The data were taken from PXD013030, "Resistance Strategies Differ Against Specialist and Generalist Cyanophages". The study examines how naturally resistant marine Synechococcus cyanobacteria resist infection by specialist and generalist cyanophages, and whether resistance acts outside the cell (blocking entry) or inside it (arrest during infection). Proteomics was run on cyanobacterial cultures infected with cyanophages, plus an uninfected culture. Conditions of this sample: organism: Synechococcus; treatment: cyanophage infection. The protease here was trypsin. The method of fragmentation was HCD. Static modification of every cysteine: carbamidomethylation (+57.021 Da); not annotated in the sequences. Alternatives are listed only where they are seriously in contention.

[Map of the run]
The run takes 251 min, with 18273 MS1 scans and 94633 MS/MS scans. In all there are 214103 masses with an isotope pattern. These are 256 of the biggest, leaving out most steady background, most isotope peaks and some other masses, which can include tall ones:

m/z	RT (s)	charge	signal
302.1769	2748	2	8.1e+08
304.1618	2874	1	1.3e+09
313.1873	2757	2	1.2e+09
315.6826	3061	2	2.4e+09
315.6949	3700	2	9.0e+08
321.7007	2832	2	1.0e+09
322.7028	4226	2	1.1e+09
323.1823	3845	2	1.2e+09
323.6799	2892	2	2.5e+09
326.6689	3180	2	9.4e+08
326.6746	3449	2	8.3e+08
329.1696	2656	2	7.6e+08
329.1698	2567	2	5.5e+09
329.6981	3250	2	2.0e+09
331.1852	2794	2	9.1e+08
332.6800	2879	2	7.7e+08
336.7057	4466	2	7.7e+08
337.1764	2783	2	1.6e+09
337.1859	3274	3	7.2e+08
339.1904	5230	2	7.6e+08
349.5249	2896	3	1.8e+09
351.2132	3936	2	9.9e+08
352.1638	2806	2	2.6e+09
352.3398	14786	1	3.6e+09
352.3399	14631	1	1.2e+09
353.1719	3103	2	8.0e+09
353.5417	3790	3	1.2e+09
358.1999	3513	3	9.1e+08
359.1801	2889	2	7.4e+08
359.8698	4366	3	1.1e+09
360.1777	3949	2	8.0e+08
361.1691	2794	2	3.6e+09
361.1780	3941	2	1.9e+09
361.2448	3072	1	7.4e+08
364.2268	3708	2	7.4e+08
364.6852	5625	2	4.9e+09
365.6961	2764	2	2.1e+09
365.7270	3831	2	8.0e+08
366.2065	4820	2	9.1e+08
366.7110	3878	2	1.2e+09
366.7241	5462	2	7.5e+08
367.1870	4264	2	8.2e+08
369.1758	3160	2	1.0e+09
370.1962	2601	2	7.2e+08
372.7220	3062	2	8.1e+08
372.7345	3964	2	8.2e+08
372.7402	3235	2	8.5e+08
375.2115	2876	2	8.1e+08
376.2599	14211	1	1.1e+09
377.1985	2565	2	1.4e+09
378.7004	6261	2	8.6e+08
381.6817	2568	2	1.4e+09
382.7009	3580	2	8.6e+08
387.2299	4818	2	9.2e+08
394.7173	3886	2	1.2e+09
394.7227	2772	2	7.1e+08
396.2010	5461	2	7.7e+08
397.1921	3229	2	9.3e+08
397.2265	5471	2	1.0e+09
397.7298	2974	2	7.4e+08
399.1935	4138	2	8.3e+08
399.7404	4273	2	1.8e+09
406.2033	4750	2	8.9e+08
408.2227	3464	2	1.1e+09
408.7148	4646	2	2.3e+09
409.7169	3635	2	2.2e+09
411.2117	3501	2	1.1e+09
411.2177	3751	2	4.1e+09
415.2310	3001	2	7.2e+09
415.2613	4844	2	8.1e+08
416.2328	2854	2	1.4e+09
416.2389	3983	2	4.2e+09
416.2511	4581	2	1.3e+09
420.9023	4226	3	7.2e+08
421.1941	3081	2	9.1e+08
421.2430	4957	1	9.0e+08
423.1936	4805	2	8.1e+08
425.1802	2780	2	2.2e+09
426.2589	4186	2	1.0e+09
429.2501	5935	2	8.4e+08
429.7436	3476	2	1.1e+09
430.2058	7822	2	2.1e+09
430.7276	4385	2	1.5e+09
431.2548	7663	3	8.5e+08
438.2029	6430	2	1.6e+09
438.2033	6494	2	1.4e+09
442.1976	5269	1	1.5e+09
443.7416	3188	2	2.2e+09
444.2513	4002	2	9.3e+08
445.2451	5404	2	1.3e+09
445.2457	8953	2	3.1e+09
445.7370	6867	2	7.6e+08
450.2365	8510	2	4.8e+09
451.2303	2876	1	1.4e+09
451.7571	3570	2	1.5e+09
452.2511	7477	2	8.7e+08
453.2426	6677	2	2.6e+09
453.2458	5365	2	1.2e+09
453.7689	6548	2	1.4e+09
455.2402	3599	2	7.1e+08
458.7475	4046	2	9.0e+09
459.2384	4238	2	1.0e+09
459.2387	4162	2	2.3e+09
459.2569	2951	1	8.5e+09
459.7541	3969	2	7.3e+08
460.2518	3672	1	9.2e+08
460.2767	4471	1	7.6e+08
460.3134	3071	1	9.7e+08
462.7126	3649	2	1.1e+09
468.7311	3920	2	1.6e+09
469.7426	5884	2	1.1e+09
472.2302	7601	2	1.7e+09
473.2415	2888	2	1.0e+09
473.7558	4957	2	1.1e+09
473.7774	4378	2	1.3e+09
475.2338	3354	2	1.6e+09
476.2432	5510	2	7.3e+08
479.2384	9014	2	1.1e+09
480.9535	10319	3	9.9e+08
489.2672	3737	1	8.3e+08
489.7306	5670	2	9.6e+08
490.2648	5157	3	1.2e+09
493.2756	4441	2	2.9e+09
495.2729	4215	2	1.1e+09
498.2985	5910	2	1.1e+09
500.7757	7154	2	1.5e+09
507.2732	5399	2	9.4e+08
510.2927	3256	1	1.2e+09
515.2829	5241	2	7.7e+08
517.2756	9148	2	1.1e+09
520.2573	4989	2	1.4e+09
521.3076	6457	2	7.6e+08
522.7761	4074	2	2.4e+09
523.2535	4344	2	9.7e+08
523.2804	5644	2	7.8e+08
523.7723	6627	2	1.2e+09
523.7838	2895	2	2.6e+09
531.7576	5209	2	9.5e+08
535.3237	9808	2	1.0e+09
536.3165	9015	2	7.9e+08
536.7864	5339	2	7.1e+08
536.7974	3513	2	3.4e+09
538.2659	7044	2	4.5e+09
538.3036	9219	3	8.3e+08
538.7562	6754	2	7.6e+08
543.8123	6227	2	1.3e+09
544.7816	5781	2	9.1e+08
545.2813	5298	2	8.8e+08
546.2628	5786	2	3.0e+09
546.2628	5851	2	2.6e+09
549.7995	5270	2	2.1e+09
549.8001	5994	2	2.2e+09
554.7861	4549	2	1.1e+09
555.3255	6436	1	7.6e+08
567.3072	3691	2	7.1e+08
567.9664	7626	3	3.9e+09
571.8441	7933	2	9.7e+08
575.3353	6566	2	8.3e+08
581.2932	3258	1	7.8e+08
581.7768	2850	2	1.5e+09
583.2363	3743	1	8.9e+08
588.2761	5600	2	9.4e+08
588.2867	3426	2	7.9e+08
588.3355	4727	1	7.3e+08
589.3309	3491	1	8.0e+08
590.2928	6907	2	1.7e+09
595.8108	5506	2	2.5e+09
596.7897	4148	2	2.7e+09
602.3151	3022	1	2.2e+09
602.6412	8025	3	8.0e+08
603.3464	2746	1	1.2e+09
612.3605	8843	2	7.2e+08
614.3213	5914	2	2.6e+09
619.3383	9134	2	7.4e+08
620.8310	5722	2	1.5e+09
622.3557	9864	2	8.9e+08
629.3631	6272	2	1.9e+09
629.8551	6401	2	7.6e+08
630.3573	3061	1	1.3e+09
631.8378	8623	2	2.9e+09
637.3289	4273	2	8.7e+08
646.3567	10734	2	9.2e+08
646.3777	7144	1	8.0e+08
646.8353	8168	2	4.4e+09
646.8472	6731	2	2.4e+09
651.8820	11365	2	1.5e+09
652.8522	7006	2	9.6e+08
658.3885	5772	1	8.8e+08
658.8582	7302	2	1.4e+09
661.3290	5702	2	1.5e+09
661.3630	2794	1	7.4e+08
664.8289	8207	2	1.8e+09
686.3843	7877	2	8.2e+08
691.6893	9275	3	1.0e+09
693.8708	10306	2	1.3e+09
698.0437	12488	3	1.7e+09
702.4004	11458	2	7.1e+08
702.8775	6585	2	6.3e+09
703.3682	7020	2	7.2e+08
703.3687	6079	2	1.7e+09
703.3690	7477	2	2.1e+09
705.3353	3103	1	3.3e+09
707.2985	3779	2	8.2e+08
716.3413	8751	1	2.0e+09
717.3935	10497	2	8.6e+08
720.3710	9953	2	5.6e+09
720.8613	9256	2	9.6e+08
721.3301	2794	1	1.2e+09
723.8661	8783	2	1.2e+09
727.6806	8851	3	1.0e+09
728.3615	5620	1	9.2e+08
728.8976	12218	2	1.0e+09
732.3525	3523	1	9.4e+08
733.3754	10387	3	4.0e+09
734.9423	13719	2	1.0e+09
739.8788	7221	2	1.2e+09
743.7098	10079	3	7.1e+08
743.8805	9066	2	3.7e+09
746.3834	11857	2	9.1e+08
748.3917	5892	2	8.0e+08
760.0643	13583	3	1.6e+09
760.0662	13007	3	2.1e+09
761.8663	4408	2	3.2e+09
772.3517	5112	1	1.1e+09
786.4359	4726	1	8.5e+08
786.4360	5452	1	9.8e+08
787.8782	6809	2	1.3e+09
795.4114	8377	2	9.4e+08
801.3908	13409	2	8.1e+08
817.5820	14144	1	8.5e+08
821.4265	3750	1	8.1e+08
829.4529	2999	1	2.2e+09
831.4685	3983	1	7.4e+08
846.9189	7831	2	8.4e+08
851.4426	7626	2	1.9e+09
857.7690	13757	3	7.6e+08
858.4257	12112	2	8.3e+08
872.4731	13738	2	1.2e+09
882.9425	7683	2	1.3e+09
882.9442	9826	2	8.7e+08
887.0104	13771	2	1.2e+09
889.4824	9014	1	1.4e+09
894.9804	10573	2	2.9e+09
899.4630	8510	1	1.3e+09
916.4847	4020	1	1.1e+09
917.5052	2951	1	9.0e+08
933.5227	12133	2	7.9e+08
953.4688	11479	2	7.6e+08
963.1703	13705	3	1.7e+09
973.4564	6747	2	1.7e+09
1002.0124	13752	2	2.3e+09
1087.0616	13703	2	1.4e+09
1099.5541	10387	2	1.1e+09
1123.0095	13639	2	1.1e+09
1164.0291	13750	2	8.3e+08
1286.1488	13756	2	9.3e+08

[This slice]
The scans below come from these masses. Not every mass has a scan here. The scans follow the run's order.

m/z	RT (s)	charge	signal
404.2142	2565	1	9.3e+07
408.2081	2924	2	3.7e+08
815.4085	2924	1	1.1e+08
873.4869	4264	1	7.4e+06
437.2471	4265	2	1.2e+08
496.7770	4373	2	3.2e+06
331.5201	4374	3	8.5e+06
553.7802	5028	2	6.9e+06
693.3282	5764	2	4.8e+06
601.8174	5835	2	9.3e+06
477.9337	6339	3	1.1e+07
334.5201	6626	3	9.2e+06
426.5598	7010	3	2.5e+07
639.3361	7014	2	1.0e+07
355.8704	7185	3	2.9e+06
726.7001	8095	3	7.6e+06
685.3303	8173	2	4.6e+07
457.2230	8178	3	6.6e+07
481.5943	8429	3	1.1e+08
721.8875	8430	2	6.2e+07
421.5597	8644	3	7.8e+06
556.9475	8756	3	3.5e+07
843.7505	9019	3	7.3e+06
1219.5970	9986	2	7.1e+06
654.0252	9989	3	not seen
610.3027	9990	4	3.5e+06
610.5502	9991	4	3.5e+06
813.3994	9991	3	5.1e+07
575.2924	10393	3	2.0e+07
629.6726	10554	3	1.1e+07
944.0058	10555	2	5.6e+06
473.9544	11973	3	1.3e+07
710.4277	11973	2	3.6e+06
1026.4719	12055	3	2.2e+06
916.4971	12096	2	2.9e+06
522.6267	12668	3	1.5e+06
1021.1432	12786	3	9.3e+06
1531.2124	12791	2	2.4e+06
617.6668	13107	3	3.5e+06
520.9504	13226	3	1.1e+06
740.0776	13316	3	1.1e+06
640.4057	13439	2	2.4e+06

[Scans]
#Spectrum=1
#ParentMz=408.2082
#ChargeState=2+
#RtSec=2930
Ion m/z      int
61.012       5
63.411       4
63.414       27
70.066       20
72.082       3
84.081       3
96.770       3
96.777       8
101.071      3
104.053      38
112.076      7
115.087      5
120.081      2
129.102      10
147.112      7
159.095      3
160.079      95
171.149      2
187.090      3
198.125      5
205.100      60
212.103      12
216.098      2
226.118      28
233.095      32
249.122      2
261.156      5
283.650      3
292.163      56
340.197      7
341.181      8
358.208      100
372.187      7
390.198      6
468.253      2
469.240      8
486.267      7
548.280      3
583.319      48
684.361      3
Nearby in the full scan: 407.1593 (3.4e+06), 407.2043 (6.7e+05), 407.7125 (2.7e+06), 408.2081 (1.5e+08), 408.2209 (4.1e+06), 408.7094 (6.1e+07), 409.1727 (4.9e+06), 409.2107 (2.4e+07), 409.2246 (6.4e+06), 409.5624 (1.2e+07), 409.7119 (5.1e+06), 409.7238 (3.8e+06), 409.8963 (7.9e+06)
Fragment ions:
147.112	y(1) +K
261.156	y(2) +N
358.208	y(3) +P
486.267	y(4) +Q
583.319	y(5) +P
292.163	y(5)^2+
684.361	y(6) +T
233.095	b(2) +MT
129.102	y(1)-H2O
340.197	y(3)-H2O
341.181	y(3)-NH3
468.253	y(4)-H2O
469.240	y(4)-NH3
283.650	y(5)-NH3^2+
205.100	a(2)
198.125	internal-PQ-CO
212.103	internal-PN
226.118	internal-PQ
70.066	Imm-P
84.081	Imm-K-NH3
101.071	Imm-Q
104.053	Imm-M
Peptide call: MTPQPNK
Probability: 99%

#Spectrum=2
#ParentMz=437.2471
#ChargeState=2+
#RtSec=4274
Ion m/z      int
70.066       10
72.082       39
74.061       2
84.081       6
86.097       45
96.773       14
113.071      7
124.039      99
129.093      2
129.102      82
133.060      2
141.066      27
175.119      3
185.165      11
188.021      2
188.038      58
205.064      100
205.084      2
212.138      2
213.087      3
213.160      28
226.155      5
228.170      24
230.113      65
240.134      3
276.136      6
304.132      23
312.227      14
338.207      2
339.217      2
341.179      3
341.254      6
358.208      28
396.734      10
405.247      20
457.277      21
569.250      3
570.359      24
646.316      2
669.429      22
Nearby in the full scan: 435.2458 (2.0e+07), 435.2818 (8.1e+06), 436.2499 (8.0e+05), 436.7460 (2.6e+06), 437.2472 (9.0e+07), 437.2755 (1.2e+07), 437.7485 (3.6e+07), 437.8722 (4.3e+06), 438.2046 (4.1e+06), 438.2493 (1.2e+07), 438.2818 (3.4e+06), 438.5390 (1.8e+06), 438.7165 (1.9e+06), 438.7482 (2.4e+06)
Fragment ions:
133.060	y(1) +N
230.113	y(2) +P
358.208	y(3) +K
457.277	y(4) +V
570.359	y(5) +L
669.429	y(6) +V
205.064	b(2) +GM[Oxidation]
304.132	b(3) +V
213.087	y(2)-NH3
341.179	y(3)-NH3
141.066	b(2)-CH4SO
240.134	b(3)-CH4SO
276.136	a(3)
405.247	prec-CH4SO^2+
185.165	internal-VL-CO
213.160	internal-VL
226.155	internal-KP
228.170	internal-VK
312.227	internal-VLV
341.254	internal-LVK
70.066	Imm-P
72.082	Imm-V
84.081	Imm-K-NH3
86.097	Imm-L/I
Peptide call: GM[Oxidation]VLVKPN
Probability: 99%

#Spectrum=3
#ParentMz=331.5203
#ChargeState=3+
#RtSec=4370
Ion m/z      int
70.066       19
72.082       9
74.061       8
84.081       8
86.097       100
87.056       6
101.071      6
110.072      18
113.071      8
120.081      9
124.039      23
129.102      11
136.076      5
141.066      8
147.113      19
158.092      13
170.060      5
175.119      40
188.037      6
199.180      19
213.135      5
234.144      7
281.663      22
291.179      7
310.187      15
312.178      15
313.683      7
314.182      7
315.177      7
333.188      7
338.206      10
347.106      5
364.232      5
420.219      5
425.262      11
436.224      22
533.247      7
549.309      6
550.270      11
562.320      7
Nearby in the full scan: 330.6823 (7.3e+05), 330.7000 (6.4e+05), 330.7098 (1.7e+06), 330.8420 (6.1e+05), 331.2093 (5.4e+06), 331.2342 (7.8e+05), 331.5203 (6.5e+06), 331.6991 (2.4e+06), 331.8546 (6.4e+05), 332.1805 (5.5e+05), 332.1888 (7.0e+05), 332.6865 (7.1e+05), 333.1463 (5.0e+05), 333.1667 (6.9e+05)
Fragment ions:
175.119	y(1) +R
312.178	y(2) +H
425.262	y(3) +I
213.135	y(3)^2+
562.320	y(4) +H
281.663	y(4)^2+
338.206	y(5)^2+ +L
158.092	y(1)-NH3
141.066	b(2)-CH4SO
310.187	prec-CH4SO^3+
364.232	internal-LLH
86.097	Imm-L/I
110.072	Imm-H
Peptide call: GM[Oxidation]LLHIHR
Probability: 99%

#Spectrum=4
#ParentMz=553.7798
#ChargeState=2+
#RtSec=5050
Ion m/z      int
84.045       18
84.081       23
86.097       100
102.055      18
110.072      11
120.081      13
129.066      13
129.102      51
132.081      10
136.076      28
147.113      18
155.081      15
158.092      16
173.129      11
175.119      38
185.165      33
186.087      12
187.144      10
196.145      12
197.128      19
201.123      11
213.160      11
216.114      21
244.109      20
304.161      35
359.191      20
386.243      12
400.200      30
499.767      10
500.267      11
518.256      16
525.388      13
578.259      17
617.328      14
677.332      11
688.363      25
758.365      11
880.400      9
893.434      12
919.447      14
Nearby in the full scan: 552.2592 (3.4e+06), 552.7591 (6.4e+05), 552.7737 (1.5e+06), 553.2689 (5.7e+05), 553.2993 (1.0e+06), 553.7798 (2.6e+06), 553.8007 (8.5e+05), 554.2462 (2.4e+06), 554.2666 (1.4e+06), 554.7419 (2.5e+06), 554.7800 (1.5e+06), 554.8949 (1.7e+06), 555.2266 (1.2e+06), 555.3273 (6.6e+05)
Fragment ions:
175.119	y(1) +R
304.161	y(2) +E
518.256	y(4) +VD
617.328	y(5) +V
688.363	b(7)
158.092	y(1)-NH3
84.045	Imm-E-H2O
86.097	Imm-L/I
102.055	Imm-E
Peptide call: LGTM[Oxidation]AVVDER
Probability: 99%

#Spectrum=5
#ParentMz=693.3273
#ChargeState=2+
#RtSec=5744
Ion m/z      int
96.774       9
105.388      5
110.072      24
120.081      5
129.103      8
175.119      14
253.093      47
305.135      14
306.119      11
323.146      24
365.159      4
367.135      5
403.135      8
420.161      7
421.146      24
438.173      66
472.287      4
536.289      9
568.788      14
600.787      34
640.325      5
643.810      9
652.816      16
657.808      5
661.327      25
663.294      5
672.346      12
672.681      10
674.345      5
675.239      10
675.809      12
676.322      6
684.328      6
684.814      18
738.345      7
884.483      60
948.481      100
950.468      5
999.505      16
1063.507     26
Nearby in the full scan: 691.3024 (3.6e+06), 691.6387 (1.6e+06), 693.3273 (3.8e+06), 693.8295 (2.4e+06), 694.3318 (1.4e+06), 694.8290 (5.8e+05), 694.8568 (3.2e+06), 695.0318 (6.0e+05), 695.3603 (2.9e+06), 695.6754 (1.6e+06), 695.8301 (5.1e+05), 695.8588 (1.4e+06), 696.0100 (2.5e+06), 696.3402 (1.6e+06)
Fragment ions:
175.119	y(1) +R
536.289	y(4) +M[Oxidation]LT
738.345	y(6) +SD
948.481	y(8) +PI
1063.507	y(9) +D
600.787	y(10)^2+ +H
657.808	y(11)^2+ +N
323.146	b(3) +ANH
438.173	b(4) +D
472.287	y(4)-CH4SO
674.345	y(6)-CH4SO
884.483	y(8)-CH4SO
999.505	y(9)-CH4SO
568.788	y(10)-CH4SO^2+
305.135	b(3)-H2O
306.119	b(3)-NH3
420.161	b(4)-H2O
421.146	b(4)-NH3
661.327	prec-CH4SO^2+
684.328	prec-H2O^2+
684.814	prec-NH3^2+
253.093	internal-HD
367.135	internal-NHD
110.072	Imm-H
Peptide call: ANHDPISDM[Oxidation]LTR
Probability: 99%

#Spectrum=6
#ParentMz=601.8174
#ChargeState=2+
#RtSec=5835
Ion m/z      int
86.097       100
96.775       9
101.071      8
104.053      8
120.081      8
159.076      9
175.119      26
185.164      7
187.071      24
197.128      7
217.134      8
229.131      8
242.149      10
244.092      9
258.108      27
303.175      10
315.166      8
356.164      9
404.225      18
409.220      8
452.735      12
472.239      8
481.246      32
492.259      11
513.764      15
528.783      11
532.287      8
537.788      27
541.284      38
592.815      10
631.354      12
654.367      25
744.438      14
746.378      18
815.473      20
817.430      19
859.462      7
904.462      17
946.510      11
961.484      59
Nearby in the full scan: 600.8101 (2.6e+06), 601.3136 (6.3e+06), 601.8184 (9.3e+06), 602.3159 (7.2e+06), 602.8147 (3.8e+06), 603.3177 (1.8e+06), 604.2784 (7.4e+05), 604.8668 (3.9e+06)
Fragment ions:
175.119	y(1) +R
303.175	y(3) +GA
404.225	y(4) +T
541.284	y(5) +H
654.367	y(6) +I
817.430	y(7) +Y
409.220	y(7)^2+
904.462	y(8) +S
452.735	y(8)^2+
961.484	y(9) +G
481.246	y(9)^2+
537.788	y(10)^2+ +I
242.149	b(3) +GAI
229.131	y(2)-NH3
472.239	y(9)-H2O^2+
528.783	y(10)-H2O^2+
101.071	a(2)
592.815	prec-H2O^2+
159.076	internal-TG
86.097	Imm-L/I
Peptide call: GAIGSYIHTGAR
Probability: 99%

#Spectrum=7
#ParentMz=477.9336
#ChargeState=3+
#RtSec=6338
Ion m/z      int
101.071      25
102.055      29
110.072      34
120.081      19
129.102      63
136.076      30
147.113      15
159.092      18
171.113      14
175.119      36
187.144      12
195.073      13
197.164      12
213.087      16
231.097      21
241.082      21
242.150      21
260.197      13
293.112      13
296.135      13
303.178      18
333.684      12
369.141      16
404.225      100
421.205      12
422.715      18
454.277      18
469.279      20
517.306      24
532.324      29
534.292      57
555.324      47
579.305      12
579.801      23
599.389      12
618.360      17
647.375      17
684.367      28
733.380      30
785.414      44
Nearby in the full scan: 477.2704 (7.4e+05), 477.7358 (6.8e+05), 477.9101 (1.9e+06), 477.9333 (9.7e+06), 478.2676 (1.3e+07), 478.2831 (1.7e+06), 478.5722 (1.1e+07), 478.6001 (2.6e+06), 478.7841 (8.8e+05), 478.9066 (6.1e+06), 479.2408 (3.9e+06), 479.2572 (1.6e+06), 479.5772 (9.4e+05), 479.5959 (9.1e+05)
Fragment ions:
147.113	y(1) +K
260.197	y(2) +L
454.277	y(4) +GH
555.324	y(5) +T
684.367	y(6) +E
785.414	y(7) +T
421.205	b(3) +KYE
534.292	b(4) +L
647.375	b(5) +I
129.102	y(1)-H2O
333.684	y(6)-H2O^2+
296.135	internal-TGH
102.055	Imm-E
110.072	Imm-H
136.076	Imm-Y
Peptide call: KYELITETGHLK
Probability: 99%

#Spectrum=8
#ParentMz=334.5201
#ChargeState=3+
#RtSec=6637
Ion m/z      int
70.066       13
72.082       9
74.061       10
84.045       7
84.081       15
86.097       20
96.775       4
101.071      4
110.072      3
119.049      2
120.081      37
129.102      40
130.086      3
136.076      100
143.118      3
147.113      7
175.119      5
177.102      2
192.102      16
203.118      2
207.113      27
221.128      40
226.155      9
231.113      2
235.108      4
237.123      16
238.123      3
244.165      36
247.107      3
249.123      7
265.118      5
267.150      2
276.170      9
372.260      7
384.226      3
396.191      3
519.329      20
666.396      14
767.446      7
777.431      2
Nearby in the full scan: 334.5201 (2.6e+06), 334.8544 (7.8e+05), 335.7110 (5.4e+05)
Fragment ions:
147.113	y(1) +K
74.061	y(1)^2+
244.165	y(2) +P
372.260	y(3) +K
519.329	y(4) +F
666.396	y(5) +F
767.446	y(6) +T
384.226	y(6)^2+
235.108	b(2) +AY
129.102	y(1)-H2O
130.086	y(1)-NH3
226.155	y(2)-H2O
207.113	a(2)
221.128	internal-TF-CO
231.113	internal-TF-H2O
237.123	internal-YT-CO
247.107	internal-YT-H2O
249.123	internal-TF
265.118	internal-YT
276.170	internal-FK
396.191	internal-TFF
70.066	Imm-P
84.081	Imm-K-NH3
120.081	Imm-F
136.076	Imm-Y
Peptide call: AYTFFKPK
Probability: 99%

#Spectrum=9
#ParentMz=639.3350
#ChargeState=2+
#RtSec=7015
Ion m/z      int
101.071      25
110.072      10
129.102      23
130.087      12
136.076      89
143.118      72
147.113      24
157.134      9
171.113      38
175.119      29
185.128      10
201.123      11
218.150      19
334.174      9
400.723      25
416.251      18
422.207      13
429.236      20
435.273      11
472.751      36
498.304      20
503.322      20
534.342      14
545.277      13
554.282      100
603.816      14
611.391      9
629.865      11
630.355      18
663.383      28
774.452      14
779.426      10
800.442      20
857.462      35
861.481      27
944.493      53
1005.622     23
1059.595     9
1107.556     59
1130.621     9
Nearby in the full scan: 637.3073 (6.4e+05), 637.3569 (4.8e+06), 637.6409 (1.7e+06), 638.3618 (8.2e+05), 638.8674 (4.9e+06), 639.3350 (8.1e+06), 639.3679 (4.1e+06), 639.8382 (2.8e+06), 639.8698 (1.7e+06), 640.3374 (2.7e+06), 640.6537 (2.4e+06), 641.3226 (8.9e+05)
Fragment ions:
175.119	y(1) +R
435.273	y(3) +FL
534.342	y(4) +V
663.383	y(5) +E
800.442	y(6) +H
400.723	y(6)^2+
857.462	y(7) +G
429.236	y(7)^2+
944.493	y(8) +S
472.751	y(8)^2+
1107.556	y(9) +Y
554.282	y(9)^2+
603.816	y(10)^2+ +V
171.113	b(2) +AV
334.174	b(3) +Y
422.207	b(8)^2+
545.277	y(9)-H2O^2+
143.118	a(2)
110.072	Imm-H
136.076	Imm-Y
Peptide call: AVYSGHEVFLR
Probability: 99%

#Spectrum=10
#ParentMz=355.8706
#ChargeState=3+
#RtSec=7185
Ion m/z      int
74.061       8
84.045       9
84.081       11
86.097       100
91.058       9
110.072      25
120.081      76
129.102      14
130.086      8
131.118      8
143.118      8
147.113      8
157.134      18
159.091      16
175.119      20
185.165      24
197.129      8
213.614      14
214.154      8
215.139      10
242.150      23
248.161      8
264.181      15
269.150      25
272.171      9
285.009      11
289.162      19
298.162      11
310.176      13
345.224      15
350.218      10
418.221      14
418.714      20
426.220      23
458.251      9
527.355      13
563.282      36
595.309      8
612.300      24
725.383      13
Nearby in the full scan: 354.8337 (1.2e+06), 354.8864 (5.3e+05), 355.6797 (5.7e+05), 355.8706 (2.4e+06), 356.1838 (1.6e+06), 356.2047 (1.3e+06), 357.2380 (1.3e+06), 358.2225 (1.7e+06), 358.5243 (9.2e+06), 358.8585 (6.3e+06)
Fragment ions:
175.119	y(1) +R
289.162	y(3) +GG
426.220	y(4) +H
213.614	y(4)^2+
612.300	y(5) +W
725.383	y(6) +I
418.714	y(7)-NH3^2+
185.165	a(2)
214.154	internal-LQ-CO
242.150	internal-LQ
84.045	Imm-Q-NH3
86.097	Imm-L/I
110.072	Imm-H
159.091	Imm-W
Peptide call: VLQIWHGGR
Probability: 99%

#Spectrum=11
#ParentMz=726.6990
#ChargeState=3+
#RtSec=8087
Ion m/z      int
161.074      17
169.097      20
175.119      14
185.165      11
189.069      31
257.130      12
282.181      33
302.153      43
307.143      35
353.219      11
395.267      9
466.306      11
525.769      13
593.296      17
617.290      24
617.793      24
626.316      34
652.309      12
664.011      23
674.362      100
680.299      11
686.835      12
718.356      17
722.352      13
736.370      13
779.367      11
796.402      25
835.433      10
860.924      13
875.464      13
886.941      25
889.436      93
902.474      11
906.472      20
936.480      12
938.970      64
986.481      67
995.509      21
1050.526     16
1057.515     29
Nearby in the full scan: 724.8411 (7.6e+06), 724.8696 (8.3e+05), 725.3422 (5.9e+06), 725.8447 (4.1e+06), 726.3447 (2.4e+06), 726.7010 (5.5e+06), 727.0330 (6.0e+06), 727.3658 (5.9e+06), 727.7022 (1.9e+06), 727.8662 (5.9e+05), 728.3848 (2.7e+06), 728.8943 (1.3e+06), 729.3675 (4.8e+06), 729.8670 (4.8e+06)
Fragment ions:
307.143	y(2) +CK
875.464	y(7)
796.402	y(13)^2+
860.924	y(14)^2+ +E
889.436	y(15)^2+ +G
938.970	y(16)^2+ +V
626.316	y(16)^3+
995.509	y(17)^2+ +I
664.011	y(17)^3+
189.069	b(2) +GM
302.153	b(3) +I
652.309	b(12)^2+
886.941	b(16)^2+
936.480	b(17)^2+ +V
161.074	a(2)
Peptide call: GMIVGEHNRPPDLELNVCK
Probability: 90%

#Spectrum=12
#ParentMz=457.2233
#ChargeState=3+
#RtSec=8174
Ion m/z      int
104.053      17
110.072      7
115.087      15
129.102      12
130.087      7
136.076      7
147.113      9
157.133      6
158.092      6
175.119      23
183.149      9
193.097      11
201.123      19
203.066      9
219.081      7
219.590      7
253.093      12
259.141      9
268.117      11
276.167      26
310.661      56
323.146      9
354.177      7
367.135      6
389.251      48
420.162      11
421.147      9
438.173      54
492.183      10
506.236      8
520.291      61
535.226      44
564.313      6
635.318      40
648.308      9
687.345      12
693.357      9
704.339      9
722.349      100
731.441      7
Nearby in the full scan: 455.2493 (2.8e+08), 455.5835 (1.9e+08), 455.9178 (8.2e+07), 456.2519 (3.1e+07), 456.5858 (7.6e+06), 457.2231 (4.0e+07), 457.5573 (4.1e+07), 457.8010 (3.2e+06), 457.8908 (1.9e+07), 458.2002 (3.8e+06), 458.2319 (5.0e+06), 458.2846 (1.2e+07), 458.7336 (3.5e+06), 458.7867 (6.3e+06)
Compared with scan 5, the neutral mass is about 15.99 Da lighter. Shared peaks include scan 5's b(3), b(4) and y(1). Moved by the same mass: that scan's y(4) to 520.291, y(6) to 722.349.
Fragment ions:
175.119	y(1) +R
276.167	y(2) +T
389.251	y(3) +L
520.291	y(4) +M
635.318	y(5) +D
722.349	y(6) +S
323.146	b(3) +ANH
438.173	b(4) +D
219.590	b(4)^2+
535.226	b(5) +P
268.117	b(5)^2+
648.308	b(6) +I
259.141	y(2)-NH3
704.339	y(6)-H2O
420.162	b(4)-H2O
421.147	b(4)-NH3
158.092	a(2)
201.123	internal-IS
203.066	internal-SD
253.093	internal-HD
367.135	internal-NHD
104.053	Imm-M
110.072	Imm-H
Peptide call: ANHDPISDMLTR
Probability: 99%

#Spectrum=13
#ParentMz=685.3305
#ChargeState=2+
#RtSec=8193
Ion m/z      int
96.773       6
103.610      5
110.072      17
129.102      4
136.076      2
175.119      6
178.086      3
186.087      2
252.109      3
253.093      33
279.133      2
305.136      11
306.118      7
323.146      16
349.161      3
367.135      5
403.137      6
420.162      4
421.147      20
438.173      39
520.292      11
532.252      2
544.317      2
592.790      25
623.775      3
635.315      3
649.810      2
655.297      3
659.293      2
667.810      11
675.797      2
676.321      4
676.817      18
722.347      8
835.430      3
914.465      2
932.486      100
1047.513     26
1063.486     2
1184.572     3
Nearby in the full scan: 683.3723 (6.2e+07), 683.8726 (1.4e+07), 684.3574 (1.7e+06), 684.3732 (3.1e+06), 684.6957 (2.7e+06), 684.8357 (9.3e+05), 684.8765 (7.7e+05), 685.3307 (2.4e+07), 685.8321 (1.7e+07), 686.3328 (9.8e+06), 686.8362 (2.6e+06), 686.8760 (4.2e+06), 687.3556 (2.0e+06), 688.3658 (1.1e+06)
The same neutral mass as scan 12, at another charge and at about the same time. Shared peaks include scan 12's b(3), b(4), y(1), y(4), y(5) and y(6).
Fragment ions:
175.119	y(1) +R
520.292	y(4) +MLT
635.315	y(5) +D
722.347	y(6) +S
835.430	y(7) +I
932.486	y(8) +P
1047.513	y(9) +D
1184.572	y(10) +H
592.790	y(10)^2+
649.810	y(11)^2+ +N
186.087	b(2) +AN
323.146	b(3) +H
438.173	b(4) +D
305.136	b(3)-H2O
306.118	b(3)-NH3
420.162	b(4)-H2O
421.147	b(4)-NH3
676.321	prec-H2O^2+
676.817	prec-NH3^2+
252.109	internal-NH
253.093	internal-HD
367.135	internal-NHD
110.072	Imm-H
Peptide call: ANHDPISDMLTR
Probability: 99%

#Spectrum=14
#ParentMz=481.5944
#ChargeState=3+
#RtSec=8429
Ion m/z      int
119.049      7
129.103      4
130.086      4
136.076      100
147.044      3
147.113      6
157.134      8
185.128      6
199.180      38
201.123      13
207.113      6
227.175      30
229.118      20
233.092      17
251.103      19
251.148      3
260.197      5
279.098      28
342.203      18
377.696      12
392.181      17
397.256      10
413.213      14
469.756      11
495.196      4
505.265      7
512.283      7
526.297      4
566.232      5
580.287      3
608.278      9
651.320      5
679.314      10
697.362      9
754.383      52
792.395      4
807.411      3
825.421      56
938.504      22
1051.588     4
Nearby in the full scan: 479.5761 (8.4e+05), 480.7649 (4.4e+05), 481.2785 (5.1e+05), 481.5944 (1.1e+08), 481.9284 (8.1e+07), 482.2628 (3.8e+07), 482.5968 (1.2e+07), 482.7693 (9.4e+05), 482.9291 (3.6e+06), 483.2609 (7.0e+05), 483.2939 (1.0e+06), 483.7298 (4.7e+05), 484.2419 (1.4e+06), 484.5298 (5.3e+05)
Fragment ions:
147.113	y(1) +K
260.197	y(2) +L
397.256	y(3) +H
512.283	y(4) +D
697.362	y(6) +GQ
754.383	y(7) +G
377.696	y(7)^2+
825.421	y(8) +A
413.213	y(8)^2+
938.504	y(9) +L
469.756	y(9)^2+
1051.588	y(10) +L
526.297	y(10)^2+
279.098	b(2) +YD
392.181	b(3) +I
505.265	b(4) +L
129.103	y(1)-H2O
130.086	y(1)-NH3
807.411	y(8)-H2O
251.103	a(2)
157.134	internal-LA-CO
185.128	internal-LA
199.180	internal-IL-CO
201.123	internal-DI-CO
227.175	internal-IL
229.118	internal-DI
251.148	internal-HL
342.203	internal-DIL
136.076	Imm-Y
Peptide call: YDILLAGGQDHLK
Probability: 99%

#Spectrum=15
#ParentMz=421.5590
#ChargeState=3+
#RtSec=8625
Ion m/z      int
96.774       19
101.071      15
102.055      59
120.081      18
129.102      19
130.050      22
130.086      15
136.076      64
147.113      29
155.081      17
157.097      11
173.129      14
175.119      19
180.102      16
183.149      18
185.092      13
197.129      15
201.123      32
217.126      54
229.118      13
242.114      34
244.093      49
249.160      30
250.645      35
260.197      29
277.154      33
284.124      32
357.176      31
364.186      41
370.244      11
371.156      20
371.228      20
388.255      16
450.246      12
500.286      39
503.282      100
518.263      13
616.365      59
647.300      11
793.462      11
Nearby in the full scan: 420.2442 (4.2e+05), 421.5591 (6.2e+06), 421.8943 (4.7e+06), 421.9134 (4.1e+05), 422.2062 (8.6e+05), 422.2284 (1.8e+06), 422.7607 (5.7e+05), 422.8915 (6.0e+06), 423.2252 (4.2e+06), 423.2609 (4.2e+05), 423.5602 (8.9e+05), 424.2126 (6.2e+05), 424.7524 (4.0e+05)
Fragment ions:
147.113	y(1) +K
260.197	y(2) +I
388.255	y(3) +Q
503.282	y(4) +D
616.365	y(5) +L
450.246	y(8)^2+ +PGE
277.154	b(2) +YL
364.186	b(3) +S
518.263	b(5) +PG
647.300	b(6) +E
129.102	y(1)-H2O
130.086	y(1)-NH3
370.244	y(3)-H2O
371.228	y(3)-NH3
249.160	a(2)
155.081	internal-PG
157.097	internal-SP-CO
173.129	internal-LS-CO
185.092	internal-SP
201.123	internal-LS
229.118	internal-LD
242.114	internal-SPG
244.093	internal-DQ
284.124	internal-PGE
357.176	internal-LDQ
371.156	internal-SPGE
101.071	Imm-Q
102.055	Imm-E
136.076	Imm-Y
Peptide call: YLSPGELDQIK
Probability: 99%

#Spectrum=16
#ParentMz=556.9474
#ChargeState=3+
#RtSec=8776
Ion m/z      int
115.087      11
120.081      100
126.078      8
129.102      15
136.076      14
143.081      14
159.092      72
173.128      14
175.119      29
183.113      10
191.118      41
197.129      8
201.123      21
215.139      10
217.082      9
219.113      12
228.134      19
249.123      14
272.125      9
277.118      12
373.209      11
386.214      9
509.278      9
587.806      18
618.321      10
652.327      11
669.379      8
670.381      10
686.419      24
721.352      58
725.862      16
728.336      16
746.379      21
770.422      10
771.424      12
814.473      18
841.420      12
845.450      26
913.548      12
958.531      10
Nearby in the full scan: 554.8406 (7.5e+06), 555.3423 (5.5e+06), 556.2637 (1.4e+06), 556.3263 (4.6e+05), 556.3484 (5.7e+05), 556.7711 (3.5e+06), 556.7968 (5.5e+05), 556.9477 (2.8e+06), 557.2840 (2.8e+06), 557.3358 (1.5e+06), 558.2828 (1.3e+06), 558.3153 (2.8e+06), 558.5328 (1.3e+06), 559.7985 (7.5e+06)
Fragment ions: no assignments
Peptide call: no reliable match

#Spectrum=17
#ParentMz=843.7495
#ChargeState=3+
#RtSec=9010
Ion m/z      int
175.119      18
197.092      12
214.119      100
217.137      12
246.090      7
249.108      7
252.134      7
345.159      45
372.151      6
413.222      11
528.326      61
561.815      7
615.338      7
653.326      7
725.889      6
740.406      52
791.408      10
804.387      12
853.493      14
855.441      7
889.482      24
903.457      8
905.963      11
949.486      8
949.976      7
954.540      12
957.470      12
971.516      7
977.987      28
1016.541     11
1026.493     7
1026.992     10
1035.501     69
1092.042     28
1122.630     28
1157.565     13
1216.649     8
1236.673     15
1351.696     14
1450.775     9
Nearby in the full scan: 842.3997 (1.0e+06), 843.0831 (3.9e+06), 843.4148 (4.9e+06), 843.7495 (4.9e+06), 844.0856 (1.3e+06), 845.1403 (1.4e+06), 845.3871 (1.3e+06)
Fragment ions:
175.119	y(1) +R
528.326	y(4) +PQK
740.406	y(6) +PD
853.493	y(7) +L
954.540	y(8) +T
1122.630	y(10) +PA
561.815	y(10)^2+
1236.673	y(11) +N
1351.696	y(12) +D
1450.775	y(13) +V
725.889	y(13)^2+
791.408	y(14)^2+ +M
214.119	b(2) +VN
345.159	b(3) +M
1026.493	y(19)-NH3^2+
197.092	b(2)-NH3
246.090	internal-NM
1026.992	y(19)-NH3^2+ isotope
Peptide call: VNMIDGSEVMVDNPATLPDPQKR isolated at M+3
Probability: 60%
Alternative assignments: VNMIDGSEVMVDN[Deamidated]PATLPDPQKR isolated at M+2 [40%]
A deamidated peptide is hard to tell from a heavier isotope of the unmodified one.

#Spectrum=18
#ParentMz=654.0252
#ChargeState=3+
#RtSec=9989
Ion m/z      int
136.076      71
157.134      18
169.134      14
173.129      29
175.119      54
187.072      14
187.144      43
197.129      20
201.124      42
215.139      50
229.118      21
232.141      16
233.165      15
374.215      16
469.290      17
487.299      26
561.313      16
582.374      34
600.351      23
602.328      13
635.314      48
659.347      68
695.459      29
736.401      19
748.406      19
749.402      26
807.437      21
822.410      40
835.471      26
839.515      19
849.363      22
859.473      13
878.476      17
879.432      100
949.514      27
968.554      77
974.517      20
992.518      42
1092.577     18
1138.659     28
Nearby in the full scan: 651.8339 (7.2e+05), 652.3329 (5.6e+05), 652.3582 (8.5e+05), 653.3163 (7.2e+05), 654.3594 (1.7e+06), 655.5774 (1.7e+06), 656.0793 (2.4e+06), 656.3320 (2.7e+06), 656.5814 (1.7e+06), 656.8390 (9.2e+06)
Fragment ions:
175.119	y(1) +R
374.215	y(3) +AQ
487.299	y(4) +I
602.328	y(5) +D
659.347	y(6) +G
822.410	y(7) +Y
879.432	y(8) +G
992.518	y(9) +L
469.290	b(4)
582.374	b(5) +I
695.459	b(6) +L
839.515	b(8) +SG
968.554	b(9) +E
1138.659	b(11) +LG
974.517	y(9)-H2O
173.129	internal-LS-CO
187.072	internal-GE
201.124	internal-LS
229.118	internal-DI
136.076	Imm-Y
Peptide call: RIAQILSGELGYGDIAQR
Probability: 99%

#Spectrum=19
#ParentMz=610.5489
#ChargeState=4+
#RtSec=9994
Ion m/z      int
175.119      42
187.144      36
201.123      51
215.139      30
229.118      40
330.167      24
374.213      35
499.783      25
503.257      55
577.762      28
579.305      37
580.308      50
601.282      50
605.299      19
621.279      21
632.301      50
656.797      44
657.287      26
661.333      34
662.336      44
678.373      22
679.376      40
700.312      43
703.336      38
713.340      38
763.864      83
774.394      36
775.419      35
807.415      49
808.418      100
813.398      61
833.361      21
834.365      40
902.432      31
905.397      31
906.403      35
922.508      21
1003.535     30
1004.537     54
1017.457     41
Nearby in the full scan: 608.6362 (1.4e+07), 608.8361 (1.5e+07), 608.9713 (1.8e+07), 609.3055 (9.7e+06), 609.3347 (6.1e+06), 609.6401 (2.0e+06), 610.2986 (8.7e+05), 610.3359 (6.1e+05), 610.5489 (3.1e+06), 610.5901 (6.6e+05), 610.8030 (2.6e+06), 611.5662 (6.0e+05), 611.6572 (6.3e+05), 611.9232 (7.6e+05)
Fragment ions:
175.119	y(1) +R
374.213	y(3) +AQ
503.257	y(4) +E
632.301	y(5) +E
703.336	y(6) +A
902.432	y(9) +GAA
1017.457	y(10) +D
577.762	y(11)^2+ +H
621.279	y(12)^2+ +S
656.797	y(13)^2+ +A
713.340	y(14)^2+ +I
763.864	y(15)^2+ +T
229.118	b(2) +ID
700.312	b(7)
813.398	b(8) +I
201.123	a(2)
187.144	internal-TI-CO
215.139	internal-TI
Peptide call: IDIEDGGIVTIASHDGAAAEEAQR isolated at M+1
Probability: 99%

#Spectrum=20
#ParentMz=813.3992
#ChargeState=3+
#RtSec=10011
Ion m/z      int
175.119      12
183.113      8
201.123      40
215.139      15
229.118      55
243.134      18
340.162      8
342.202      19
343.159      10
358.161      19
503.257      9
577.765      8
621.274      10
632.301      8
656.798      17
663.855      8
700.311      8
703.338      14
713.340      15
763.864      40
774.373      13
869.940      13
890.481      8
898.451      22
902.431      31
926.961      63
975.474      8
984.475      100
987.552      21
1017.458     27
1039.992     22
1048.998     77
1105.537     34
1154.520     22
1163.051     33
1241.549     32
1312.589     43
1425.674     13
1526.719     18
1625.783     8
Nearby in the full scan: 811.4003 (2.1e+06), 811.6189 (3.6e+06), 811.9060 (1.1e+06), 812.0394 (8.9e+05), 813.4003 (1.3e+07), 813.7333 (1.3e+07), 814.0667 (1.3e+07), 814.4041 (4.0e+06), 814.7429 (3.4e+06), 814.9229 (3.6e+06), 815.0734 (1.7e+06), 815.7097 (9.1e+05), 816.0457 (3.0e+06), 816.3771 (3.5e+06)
Fragment ions:
175.119	y(1) +R
503.257	y(4) +EAQ
632.301	y(5) +E
703.338	y(6) +A
774.373	y(7) +A
902.431	y(9) +GA
1017.458	y(10) +D
1154.520	y(11) +H
577.765	y(11)^2+
1241.549	y(12) +S
621.274	y(12)^2+
1312.589	y(13) +A
656.798	y(13)^2+
1425.674	y(14) +I
713.340	y(14)^2+
1526.719	y(15) +T
763.864	y(15)^2+
1625.783	y(16) +V
869.940	y(17)^2+ +I
898.451	y(18)^2+ +G
926.961	y(19)^2+ +G
984.475	y(20)^2+ +D
1048.998	y(21)^2+ +E
1105.537	y(22)^2+ +I
1163.051	y(23)^2+ +D
229.118	b(2) +ID
342.202	b(3) +I
700.311	b(7)
975.474	y(20)-H2O^2+
1039.992	y(21)-H2O^2+
201.123	a(2)
215.139	internal-TI
243.134	internal-IE
343.159	internal-DGGI
358.161	internal-DIE
Peptide call: IDIEDGGIVTIASHDGAAAEEAQR
Probability: 99%

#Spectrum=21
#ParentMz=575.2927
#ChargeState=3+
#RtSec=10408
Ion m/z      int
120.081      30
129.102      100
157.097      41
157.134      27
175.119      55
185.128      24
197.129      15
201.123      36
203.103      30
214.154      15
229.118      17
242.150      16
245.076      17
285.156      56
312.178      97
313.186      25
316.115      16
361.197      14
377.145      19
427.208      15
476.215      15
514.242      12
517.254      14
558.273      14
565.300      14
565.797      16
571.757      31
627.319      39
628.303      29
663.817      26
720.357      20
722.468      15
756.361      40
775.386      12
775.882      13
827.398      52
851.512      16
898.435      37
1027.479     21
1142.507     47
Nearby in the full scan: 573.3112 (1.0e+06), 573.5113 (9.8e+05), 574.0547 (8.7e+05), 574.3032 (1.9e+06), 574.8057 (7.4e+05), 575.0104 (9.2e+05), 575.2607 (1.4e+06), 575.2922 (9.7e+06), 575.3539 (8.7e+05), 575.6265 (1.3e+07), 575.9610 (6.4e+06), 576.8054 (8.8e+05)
Fragment ions: no assignments
Peptide call: no peptide assigned

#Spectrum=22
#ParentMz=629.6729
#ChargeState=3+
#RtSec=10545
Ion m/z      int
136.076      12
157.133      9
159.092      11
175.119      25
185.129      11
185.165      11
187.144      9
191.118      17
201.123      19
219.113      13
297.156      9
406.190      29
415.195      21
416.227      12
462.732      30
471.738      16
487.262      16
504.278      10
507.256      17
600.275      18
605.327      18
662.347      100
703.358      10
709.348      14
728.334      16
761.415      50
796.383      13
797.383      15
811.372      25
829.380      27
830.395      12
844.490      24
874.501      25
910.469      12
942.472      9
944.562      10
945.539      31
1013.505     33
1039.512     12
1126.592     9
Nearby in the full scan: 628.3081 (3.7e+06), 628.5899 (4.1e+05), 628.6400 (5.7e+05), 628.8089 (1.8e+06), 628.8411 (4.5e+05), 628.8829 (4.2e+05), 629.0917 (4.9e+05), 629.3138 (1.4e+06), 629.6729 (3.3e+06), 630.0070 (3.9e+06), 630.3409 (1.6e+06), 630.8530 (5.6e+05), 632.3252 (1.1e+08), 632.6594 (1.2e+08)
Fragment ions:
175.119	y(1) +R
504.278	y(4) +SLE
605.327	y(5) +T
662.347	y(6) +G
761.415	y(7) +V
874.501	y(8) +L
945.539	y(9) +A
600.275	b(5)
728.334	b(6) +Q
829.380	b(7) +T
415.195	b(7)^2+
942.472	b(8) +L
471.738	b(8)^2+
1013.505	b(9) +A
507.256	b(9)^2+
1126.592	b(10) +L
811.372	b(7)-H2O
406.190	b(7)-H2O^2+
462.732	b(8)-H2O^2+
157.133	internal-LA-CO
185.129	internal-LA
201.123	internal-SL
136.076	Imm-Y
Peptide call: HAEYVQTLALVGTSLER
Probability: 99%

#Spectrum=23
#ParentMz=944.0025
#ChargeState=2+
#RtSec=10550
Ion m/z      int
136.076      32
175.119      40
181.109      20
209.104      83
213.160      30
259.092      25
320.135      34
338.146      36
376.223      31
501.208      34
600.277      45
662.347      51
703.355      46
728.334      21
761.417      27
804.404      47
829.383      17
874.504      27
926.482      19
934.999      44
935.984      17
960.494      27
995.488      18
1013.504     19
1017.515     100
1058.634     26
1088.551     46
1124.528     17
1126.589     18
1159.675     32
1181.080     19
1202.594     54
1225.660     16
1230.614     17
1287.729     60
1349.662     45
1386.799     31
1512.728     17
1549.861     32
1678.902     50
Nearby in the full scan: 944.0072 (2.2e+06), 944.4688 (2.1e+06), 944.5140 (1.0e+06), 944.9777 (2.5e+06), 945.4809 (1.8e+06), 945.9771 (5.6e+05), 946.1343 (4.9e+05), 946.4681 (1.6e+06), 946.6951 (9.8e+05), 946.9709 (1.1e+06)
The same neutral mass as scan 22, in a different charge state and at about the same time. The peaks in common include scan 22's b(6), b(7), b(9), b(10), y(1), y(6), y(7) and y(8).
Fragment ions:
175.119	y(1) +R
662.347	y(6)
761.417	y(7) +V
874.504	y(8) +L
1159.675	y(11) +TLA
1287.729	y(12) +Q
1386.799	y(13) +V
1549.861	y(14) +Y
1678.902	y(15) +E
209.104	b(2) +HA
338.146	b(3) +E
501.208	b(4) +Y
600.277	b(5) +V
728.334	b(6) +Q
829.383	b(7) +T
1013.504	b(9) +LA
1126.589	b(10) +L
1225.660	b(11) +V
320.135	b(3)-H2O
995.488	b(9)-H2O
181.109	a(2)
934.999	prec-H2O^2+
213.160	internal-LV
136.076	Imm-Y
Peptide call: HAEYVQTLALVGTSLER
Probability: 99%

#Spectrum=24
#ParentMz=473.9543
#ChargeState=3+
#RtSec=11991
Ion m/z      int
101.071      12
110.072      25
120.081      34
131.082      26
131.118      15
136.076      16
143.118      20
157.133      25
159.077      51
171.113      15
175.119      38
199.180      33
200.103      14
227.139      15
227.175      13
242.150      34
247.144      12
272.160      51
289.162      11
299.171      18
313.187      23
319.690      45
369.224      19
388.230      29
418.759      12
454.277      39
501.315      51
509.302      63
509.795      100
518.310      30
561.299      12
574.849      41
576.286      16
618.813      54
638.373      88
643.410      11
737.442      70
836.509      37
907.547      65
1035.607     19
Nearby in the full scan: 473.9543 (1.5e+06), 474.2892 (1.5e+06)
Fragment ions:
175.119	y(1) +R
289.162	y(2) +N
388.230	y(3) +V
501.315	y(4) +L
638.373	y(5) +H
319.690	y(5)^2+
737.442	y(6) +V
369.224	y(6)^2+
836.509	y(7) +V
418.759	y(7)^2+
907.547	y(8) +A
454.277	y(8)^2+
1035.607	y(9) +Q
518.310	y(9)^2+
574.849	y(10)^2+ +I
159.077	b(2) +TG
272.160	b(3) +L
509.795	y(9)-NH3^2+
131.082	a(2)
143.118	internal-GL-CO
171.113	internal-GL
199.180	internal-LI-CO
200.103	internal-QA
227.175	internal-LI
242.150	internal-IQ
299.171	internal-QAV
313.187	internal-IQA
101.071	Imm-Q
110.072	Imm-H
Peptide call: TGLIQAVVHLVNR
Probability: 99%

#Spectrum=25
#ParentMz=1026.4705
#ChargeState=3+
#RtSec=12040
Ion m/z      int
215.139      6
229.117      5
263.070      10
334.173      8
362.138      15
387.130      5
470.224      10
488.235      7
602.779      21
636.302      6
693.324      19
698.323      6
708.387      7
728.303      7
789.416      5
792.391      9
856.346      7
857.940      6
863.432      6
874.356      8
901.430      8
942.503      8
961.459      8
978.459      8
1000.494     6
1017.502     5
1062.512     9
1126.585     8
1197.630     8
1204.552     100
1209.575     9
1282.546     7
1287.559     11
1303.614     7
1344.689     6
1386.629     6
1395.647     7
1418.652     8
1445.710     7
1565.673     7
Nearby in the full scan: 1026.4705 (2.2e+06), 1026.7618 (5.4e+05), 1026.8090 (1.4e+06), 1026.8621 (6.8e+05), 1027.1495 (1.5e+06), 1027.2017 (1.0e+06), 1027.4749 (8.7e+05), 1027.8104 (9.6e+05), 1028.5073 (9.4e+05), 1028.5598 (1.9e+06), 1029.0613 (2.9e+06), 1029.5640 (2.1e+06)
Fragment ions: no assignments
Peptide call: unidentified

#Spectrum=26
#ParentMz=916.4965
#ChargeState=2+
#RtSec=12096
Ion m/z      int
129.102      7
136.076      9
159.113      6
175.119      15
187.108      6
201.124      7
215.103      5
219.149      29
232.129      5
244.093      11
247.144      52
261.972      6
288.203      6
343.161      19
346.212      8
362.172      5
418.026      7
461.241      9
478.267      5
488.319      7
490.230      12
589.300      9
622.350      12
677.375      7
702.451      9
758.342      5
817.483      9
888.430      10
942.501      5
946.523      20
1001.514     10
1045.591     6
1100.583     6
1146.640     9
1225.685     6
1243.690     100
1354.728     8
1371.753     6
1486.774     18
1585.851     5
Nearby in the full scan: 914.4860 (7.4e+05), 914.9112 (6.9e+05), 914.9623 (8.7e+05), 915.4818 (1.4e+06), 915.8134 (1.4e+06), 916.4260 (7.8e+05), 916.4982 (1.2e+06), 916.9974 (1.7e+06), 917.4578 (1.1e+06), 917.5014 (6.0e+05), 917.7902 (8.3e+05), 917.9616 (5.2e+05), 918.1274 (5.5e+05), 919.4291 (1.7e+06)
Fragment ions:
175.119	y(1) +R
288.203	y(2) +L
488.319	y(4) +SI
702.451	y(6) +TI
817.483	y(7) +D
946.523	y(8) +E
1045.591	y(9) +V
1146.640	y(10) +T
1243.690	y(11) +P
622.350	y(11)^2+
1371.753	y(12) +Q
1486.774	y(13) +D
1585.851	y(14) +V
247.144	b(2) +VF
346.212	b(3) +V
461.241	b(4) +D
589.300	b(5) +Q
1225.685	y(11)-H2O
1354.728	y(12)-NH3
677.375	y(12)-H2O^2+
219.149	a(2)
187.108	internal-VD-CO
201.124	internal-TV
215.103	internal-VD
244.093	internal-DQ
343.161	internal-VDQ
362.172	internal-FVD
490.230	internal-FVDQ
Peptide call: VFVDQPTVEDTISILR
Probability: 99%

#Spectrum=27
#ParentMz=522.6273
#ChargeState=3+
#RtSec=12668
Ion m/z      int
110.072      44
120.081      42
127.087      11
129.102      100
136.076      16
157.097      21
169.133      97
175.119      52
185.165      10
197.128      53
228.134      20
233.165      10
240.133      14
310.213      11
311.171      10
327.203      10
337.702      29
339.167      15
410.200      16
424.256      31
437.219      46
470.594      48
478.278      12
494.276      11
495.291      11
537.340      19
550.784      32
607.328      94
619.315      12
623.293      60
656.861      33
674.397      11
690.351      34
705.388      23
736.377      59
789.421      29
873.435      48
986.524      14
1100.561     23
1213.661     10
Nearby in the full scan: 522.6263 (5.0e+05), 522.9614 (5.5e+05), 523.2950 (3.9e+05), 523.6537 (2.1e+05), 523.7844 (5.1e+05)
Fragment ions:
175.119	y(1) +R
623.293	y(4) +WFD
736.377	y(5) +L
873.435	y(6) +H
986.524	y(7) +L
1100.561	y(8) +N
550.784	y(8)^2+
607.328	y(9)^2+ +I
656.861	y(10)^2+ +V
705.388	y(11)^2+ +P
470.594	y(11)^3+
157.097	b(2) +GV
129.102	a(2)
169.133	internal-VP-CO
197.128	internal-VP
228.134	internal-IN
310.213	internal-PVI
327.203	internal-VIN
424.256	internal-PVIN
478.278	internal-INLH
537.340	internal-PVINL
674.397	internal-PVINLH
110.072	Imm-H
120.081	Imm-F
Peptide call: GVPVINLHLWFDR
Probability: 50%
Alternative assignments: GVPVINIHLWFDR [50%]
These differ only by I and L, which have the same mass.

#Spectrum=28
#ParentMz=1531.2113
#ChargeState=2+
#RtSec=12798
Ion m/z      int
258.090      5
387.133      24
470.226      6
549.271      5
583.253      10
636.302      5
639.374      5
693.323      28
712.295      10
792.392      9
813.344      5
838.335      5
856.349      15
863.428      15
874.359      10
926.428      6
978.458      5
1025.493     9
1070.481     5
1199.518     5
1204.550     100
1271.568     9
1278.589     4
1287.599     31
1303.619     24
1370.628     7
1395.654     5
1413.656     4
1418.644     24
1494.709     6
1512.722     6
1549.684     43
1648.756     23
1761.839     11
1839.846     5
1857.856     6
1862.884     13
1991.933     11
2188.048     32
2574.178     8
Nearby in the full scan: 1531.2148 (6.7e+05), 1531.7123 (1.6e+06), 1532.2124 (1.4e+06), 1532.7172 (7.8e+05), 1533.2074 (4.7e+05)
Fragment ions:
549.271	y(4)
1204.550	y(11)
1303.619	y(12) +V
1418.644	y(13) +D
1549.684	y(14) +M
1648.756	y(15) +V
1761.839	y(16) +L
1862.884	y(17) +T
1991.933	y(18) +E
2188.048	y(20) +PV
2574.178	y(23) +PCE
1287.599	y(23)^2+
874.359	b(8)
1070.481	b(10) +PV
1199.518	b(11) +E
1413.656	b(13) +TL
1512.722	b(14) +V
1857.856	b(17) +MDV
1278.589	y(23)-H2O^2+
470.226	b(5)-H2O
856.349	b(8)-H2O
1395.654	b(13)-H2O
1494.709	b(14)-H2O
1839.846	b(17)-H2O
258.090	internal-PC
387.133	internal-PCE
583.253	internal-PCEPV
639.374	internal-PVETLV
712.295	internal-PCEPVE
Peptide call: TIDGTPCEPVETLVMDVP[Oxidation]EEAVGGCIEK
Probability: 90%

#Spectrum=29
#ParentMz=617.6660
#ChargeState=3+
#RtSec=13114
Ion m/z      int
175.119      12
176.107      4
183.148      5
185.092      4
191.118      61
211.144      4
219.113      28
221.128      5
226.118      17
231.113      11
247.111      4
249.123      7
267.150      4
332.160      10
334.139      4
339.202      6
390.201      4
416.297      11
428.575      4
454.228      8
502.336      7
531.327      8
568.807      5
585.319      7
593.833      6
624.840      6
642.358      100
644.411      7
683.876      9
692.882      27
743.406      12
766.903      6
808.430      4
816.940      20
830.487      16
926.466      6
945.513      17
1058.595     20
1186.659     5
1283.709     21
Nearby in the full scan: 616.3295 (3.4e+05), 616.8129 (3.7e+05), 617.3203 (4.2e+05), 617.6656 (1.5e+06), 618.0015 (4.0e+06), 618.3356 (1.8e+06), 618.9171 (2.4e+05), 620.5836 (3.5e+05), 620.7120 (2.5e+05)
Fragment ions:
175.119	y(1) +R
416.297	y(3) +KL
531.327	y(4) +D
644.411	y(5) +I
830.487	y(6) +W
945.513	y(7) +D
1058.595	y(8) +L
1186.659	y(9) +Q
593.833	y(9)^2+
1283.709	y(10) +P
642.358	y(10)^2+
692.882	y(11)^2+ +T
743.406	y(12)^2+ +T
816.940	y(13)^2+ +F
219.113	b(2) +AF
585.319	y(9)-NH3^2+
683.876	y(11)-H2O^2+
808.430	y(13)-NH3^2+
191.118	a(2)
221.128	internal-FT-CO
226.118	internal-PQ
231.113	internal-FT-H2O
249.123	internal-FT
339.202	internal-PQL
454.228	internal-PQLD
Peptide call: AFFTTPQLDWIDKLR
Probability: 99%

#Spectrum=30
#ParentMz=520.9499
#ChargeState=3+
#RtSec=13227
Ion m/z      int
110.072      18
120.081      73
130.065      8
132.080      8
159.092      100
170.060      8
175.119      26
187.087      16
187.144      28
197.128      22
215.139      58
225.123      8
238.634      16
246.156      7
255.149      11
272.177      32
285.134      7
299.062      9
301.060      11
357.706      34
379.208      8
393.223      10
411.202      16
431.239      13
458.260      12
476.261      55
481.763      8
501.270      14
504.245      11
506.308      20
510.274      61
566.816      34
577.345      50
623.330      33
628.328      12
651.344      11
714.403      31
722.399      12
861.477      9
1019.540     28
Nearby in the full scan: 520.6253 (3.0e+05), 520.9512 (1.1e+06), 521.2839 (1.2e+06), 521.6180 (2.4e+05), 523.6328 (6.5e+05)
Fragment ions:
175.119	y(1) +R
246.156	y(2) +A
393.223	y(3) +F
506.308	y(4) +L
577.345	y(5) +A
714.403	y(6) +H
357.706	y(6)^2+
861.477	y(7) +F
431.239	y(7)^2+
481.763	y(8)^2+ +T
1019.540	y(9) +G
510.274	y(9)^2+
566.816	y(10)^2+ +I
501.270	y(9)-H2O^2+
651.344	y(11)-NH3^2+
225.123	b(2)-H2O
411.202	b(3)-H2O
215.139	a(2)
285.134	internal-FH
110.072	Imm-H
120.081	Imm-F
159.092	Imm-W
Peptide call: ELWIGTFHALFAR
Probability: 99%

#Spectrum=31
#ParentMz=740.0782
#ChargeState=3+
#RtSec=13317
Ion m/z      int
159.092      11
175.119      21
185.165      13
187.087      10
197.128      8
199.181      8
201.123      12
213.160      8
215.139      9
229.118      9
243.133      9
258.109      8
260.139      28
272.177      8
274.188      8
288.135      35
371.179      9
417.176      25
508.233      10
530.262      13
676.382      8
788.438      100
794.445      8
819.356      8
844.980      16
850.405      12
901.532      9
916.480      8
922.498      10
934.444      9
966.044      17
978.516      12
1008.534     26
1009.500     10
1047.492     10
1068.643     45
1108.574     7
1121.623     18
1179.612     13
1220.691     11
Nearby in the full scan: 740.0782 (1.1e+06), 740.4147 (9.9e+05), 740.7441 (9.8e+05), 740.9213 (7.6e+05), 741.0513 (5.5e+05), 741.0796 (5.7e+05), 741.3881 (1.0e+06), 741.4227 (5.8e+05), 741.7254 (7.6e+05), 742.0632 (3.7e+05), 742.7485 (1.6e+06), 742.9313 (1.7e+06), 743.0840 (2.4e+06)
Fragment ions:
175.119	y(1) +R
274.188	y(2) +V
1068.643	y(10)
788.438	y(14)^2+
844.980	y(15)^2+ +I
966.044	y(17)^2+ +EL
288.135	b(2) +TW
417.176	b(3) +E
530.262	b(4) +L
260.139	a(2)
197.128	internal-LT-H2O
201.123	internal-EV-CO
215.139	internal-LT
229.118	internal-EV
243.133	internal-EL
508.233	internal-PLCH
159.092	Imm-W
Peptide call: TWELIPLCHPIALTGLEVR
Probability: 90%

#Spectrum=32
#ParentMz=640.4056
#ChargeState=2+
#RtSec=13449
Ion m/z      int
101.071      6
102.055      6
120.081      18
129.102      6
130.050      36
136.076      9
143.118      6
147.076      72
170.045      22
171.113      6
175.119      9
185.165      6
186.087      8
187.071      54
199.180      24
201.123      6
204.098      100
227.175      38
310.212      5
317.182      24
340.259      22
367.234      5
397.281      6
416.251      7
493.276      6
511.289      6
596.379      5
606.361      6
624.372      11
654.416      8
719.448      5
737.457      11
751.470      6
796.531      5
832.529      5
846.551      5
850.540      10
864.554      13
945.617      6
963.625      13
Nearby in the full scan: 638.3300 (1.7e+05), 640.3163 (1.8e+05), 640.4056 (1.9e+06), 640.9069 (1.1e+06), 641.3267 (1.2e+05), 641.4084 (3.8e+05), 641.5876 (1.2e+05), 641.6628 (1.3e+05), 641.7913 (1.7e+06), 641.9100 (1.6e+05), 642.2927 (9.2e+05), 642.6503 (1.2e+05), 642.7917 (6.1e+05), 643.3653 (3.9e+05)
Fragment ions:
147.076	y(1) +Q
204.098	y(2) +G
317.182	y(3) +I
416.251	y(4) +V
227.175	b(2) +IL
340.259	b(3) +L
654.416	b(7)
751.470	b(8) +P
864.554	b(9) +I
963.625	b(10) +V
130.050	y(1)-NH3
186.087	y(2)-H2O
187.071	y(2)-NH3
846.551	b(9)-H2O
945.617	b(10)-H2O
199.180	a(2)
143.118	internal-LG-CO
171.113	internal-LG
310.212	internal-PIV
367.234	internal-GPIV
397.281	internal-LLLG
101.071	Imm-Q
Peptide call: ILLLGSGPIVIGQ
Probability: 65%
Alternative assignments: ILLIGSGPIVIGQ [35%]
These differ only by I and L, which have the same mass.

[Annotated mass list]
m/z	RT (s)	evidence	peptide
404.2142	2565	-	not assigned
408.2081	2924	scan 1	MTPQPNK
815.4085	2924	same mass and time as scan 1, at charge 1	MTPQPNK
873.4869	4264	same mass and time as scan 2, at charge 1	GM[Oxidation]VLVKPN
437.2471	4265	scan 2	GM[Oxidation]VLVKPN
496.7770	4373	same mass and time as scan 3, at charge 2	GM[Oxidation]LLHIHR
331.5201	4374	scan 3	GM[Oxidation]LLHIHR
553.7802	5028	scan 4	LGTM[Oxidation]AVVDER
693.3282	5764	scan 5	ANHDPISDM[Oxidation]LTR
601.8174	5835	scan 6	GAIGSYIHTGAR
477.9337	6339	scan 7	KYELITETGHLK
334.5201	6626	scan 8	AYTFFKPK
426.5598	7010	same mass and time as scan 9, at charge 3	AVYSGHEVFLR
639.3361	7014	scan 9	AVYSGHEVFLR
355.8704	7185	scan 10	VLQIWHGGR
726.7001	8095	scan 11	GMIVGEHNRPPDLELNVCK
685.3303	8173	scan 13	ANHDPISDMLTR
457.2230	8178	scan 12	ANHDPISDMLTR
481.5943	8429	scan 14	YDILLAGGQDHLK
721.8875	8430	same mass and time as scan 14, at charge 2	YDILLAGGQDHLK
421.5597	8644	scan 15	YLSPGELDQIK
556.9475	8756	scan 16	not assigned
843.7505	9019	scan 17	VNMIDGSEVMVDNPATLPDPQKR isolated at M+3 (uncertain)
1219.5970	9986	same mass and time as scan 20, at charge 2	IDIEDGGIVTIASHDGAAAEEAQR
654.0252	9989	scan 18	RIAQILSGELGYGDIAQR
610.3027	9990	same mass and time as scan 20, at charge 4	IDIEDGGIVTIASHDGAAAEEAQR
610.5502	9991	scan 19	IDIEDGGIVTIASHDGAAAEEAQR isolated at M+1
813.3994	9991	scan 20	IDIEDGGIVTIASHDGAAAEEAQR
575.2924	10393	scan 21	not assigned
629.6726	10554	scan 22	HAEYVQTLALVGTSLER
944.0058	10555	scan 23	HAEYVQTLALVGTSLER
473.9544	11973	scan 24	TGLIQAVVHLVNR
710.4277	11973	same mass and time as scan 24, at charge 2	TGLIQAVVHLVNR
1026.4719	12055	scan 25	not assigned
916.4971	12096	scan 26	VFVDQPTVEDTISILR
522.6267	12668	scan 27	GVPVINLHLWFDR (I or L uncertain)
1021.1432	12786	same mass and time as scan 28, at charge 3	TIDGTPCEPVETLVMDVP[Oxidation]EEAVGGCIEK
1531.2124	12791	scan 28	TIDGTPCEPVETLVMDVP[Oxidation]EEAVGGCIEK
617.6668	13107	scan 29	AFFTTPQLDWIDKLR
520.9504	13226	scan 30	ELWIGTFHALFAR
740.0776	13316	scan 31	TWELIPLCHPIALTGLEVR
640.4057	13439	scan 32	ILLLGSGPIVIGQ (I or L uncertain)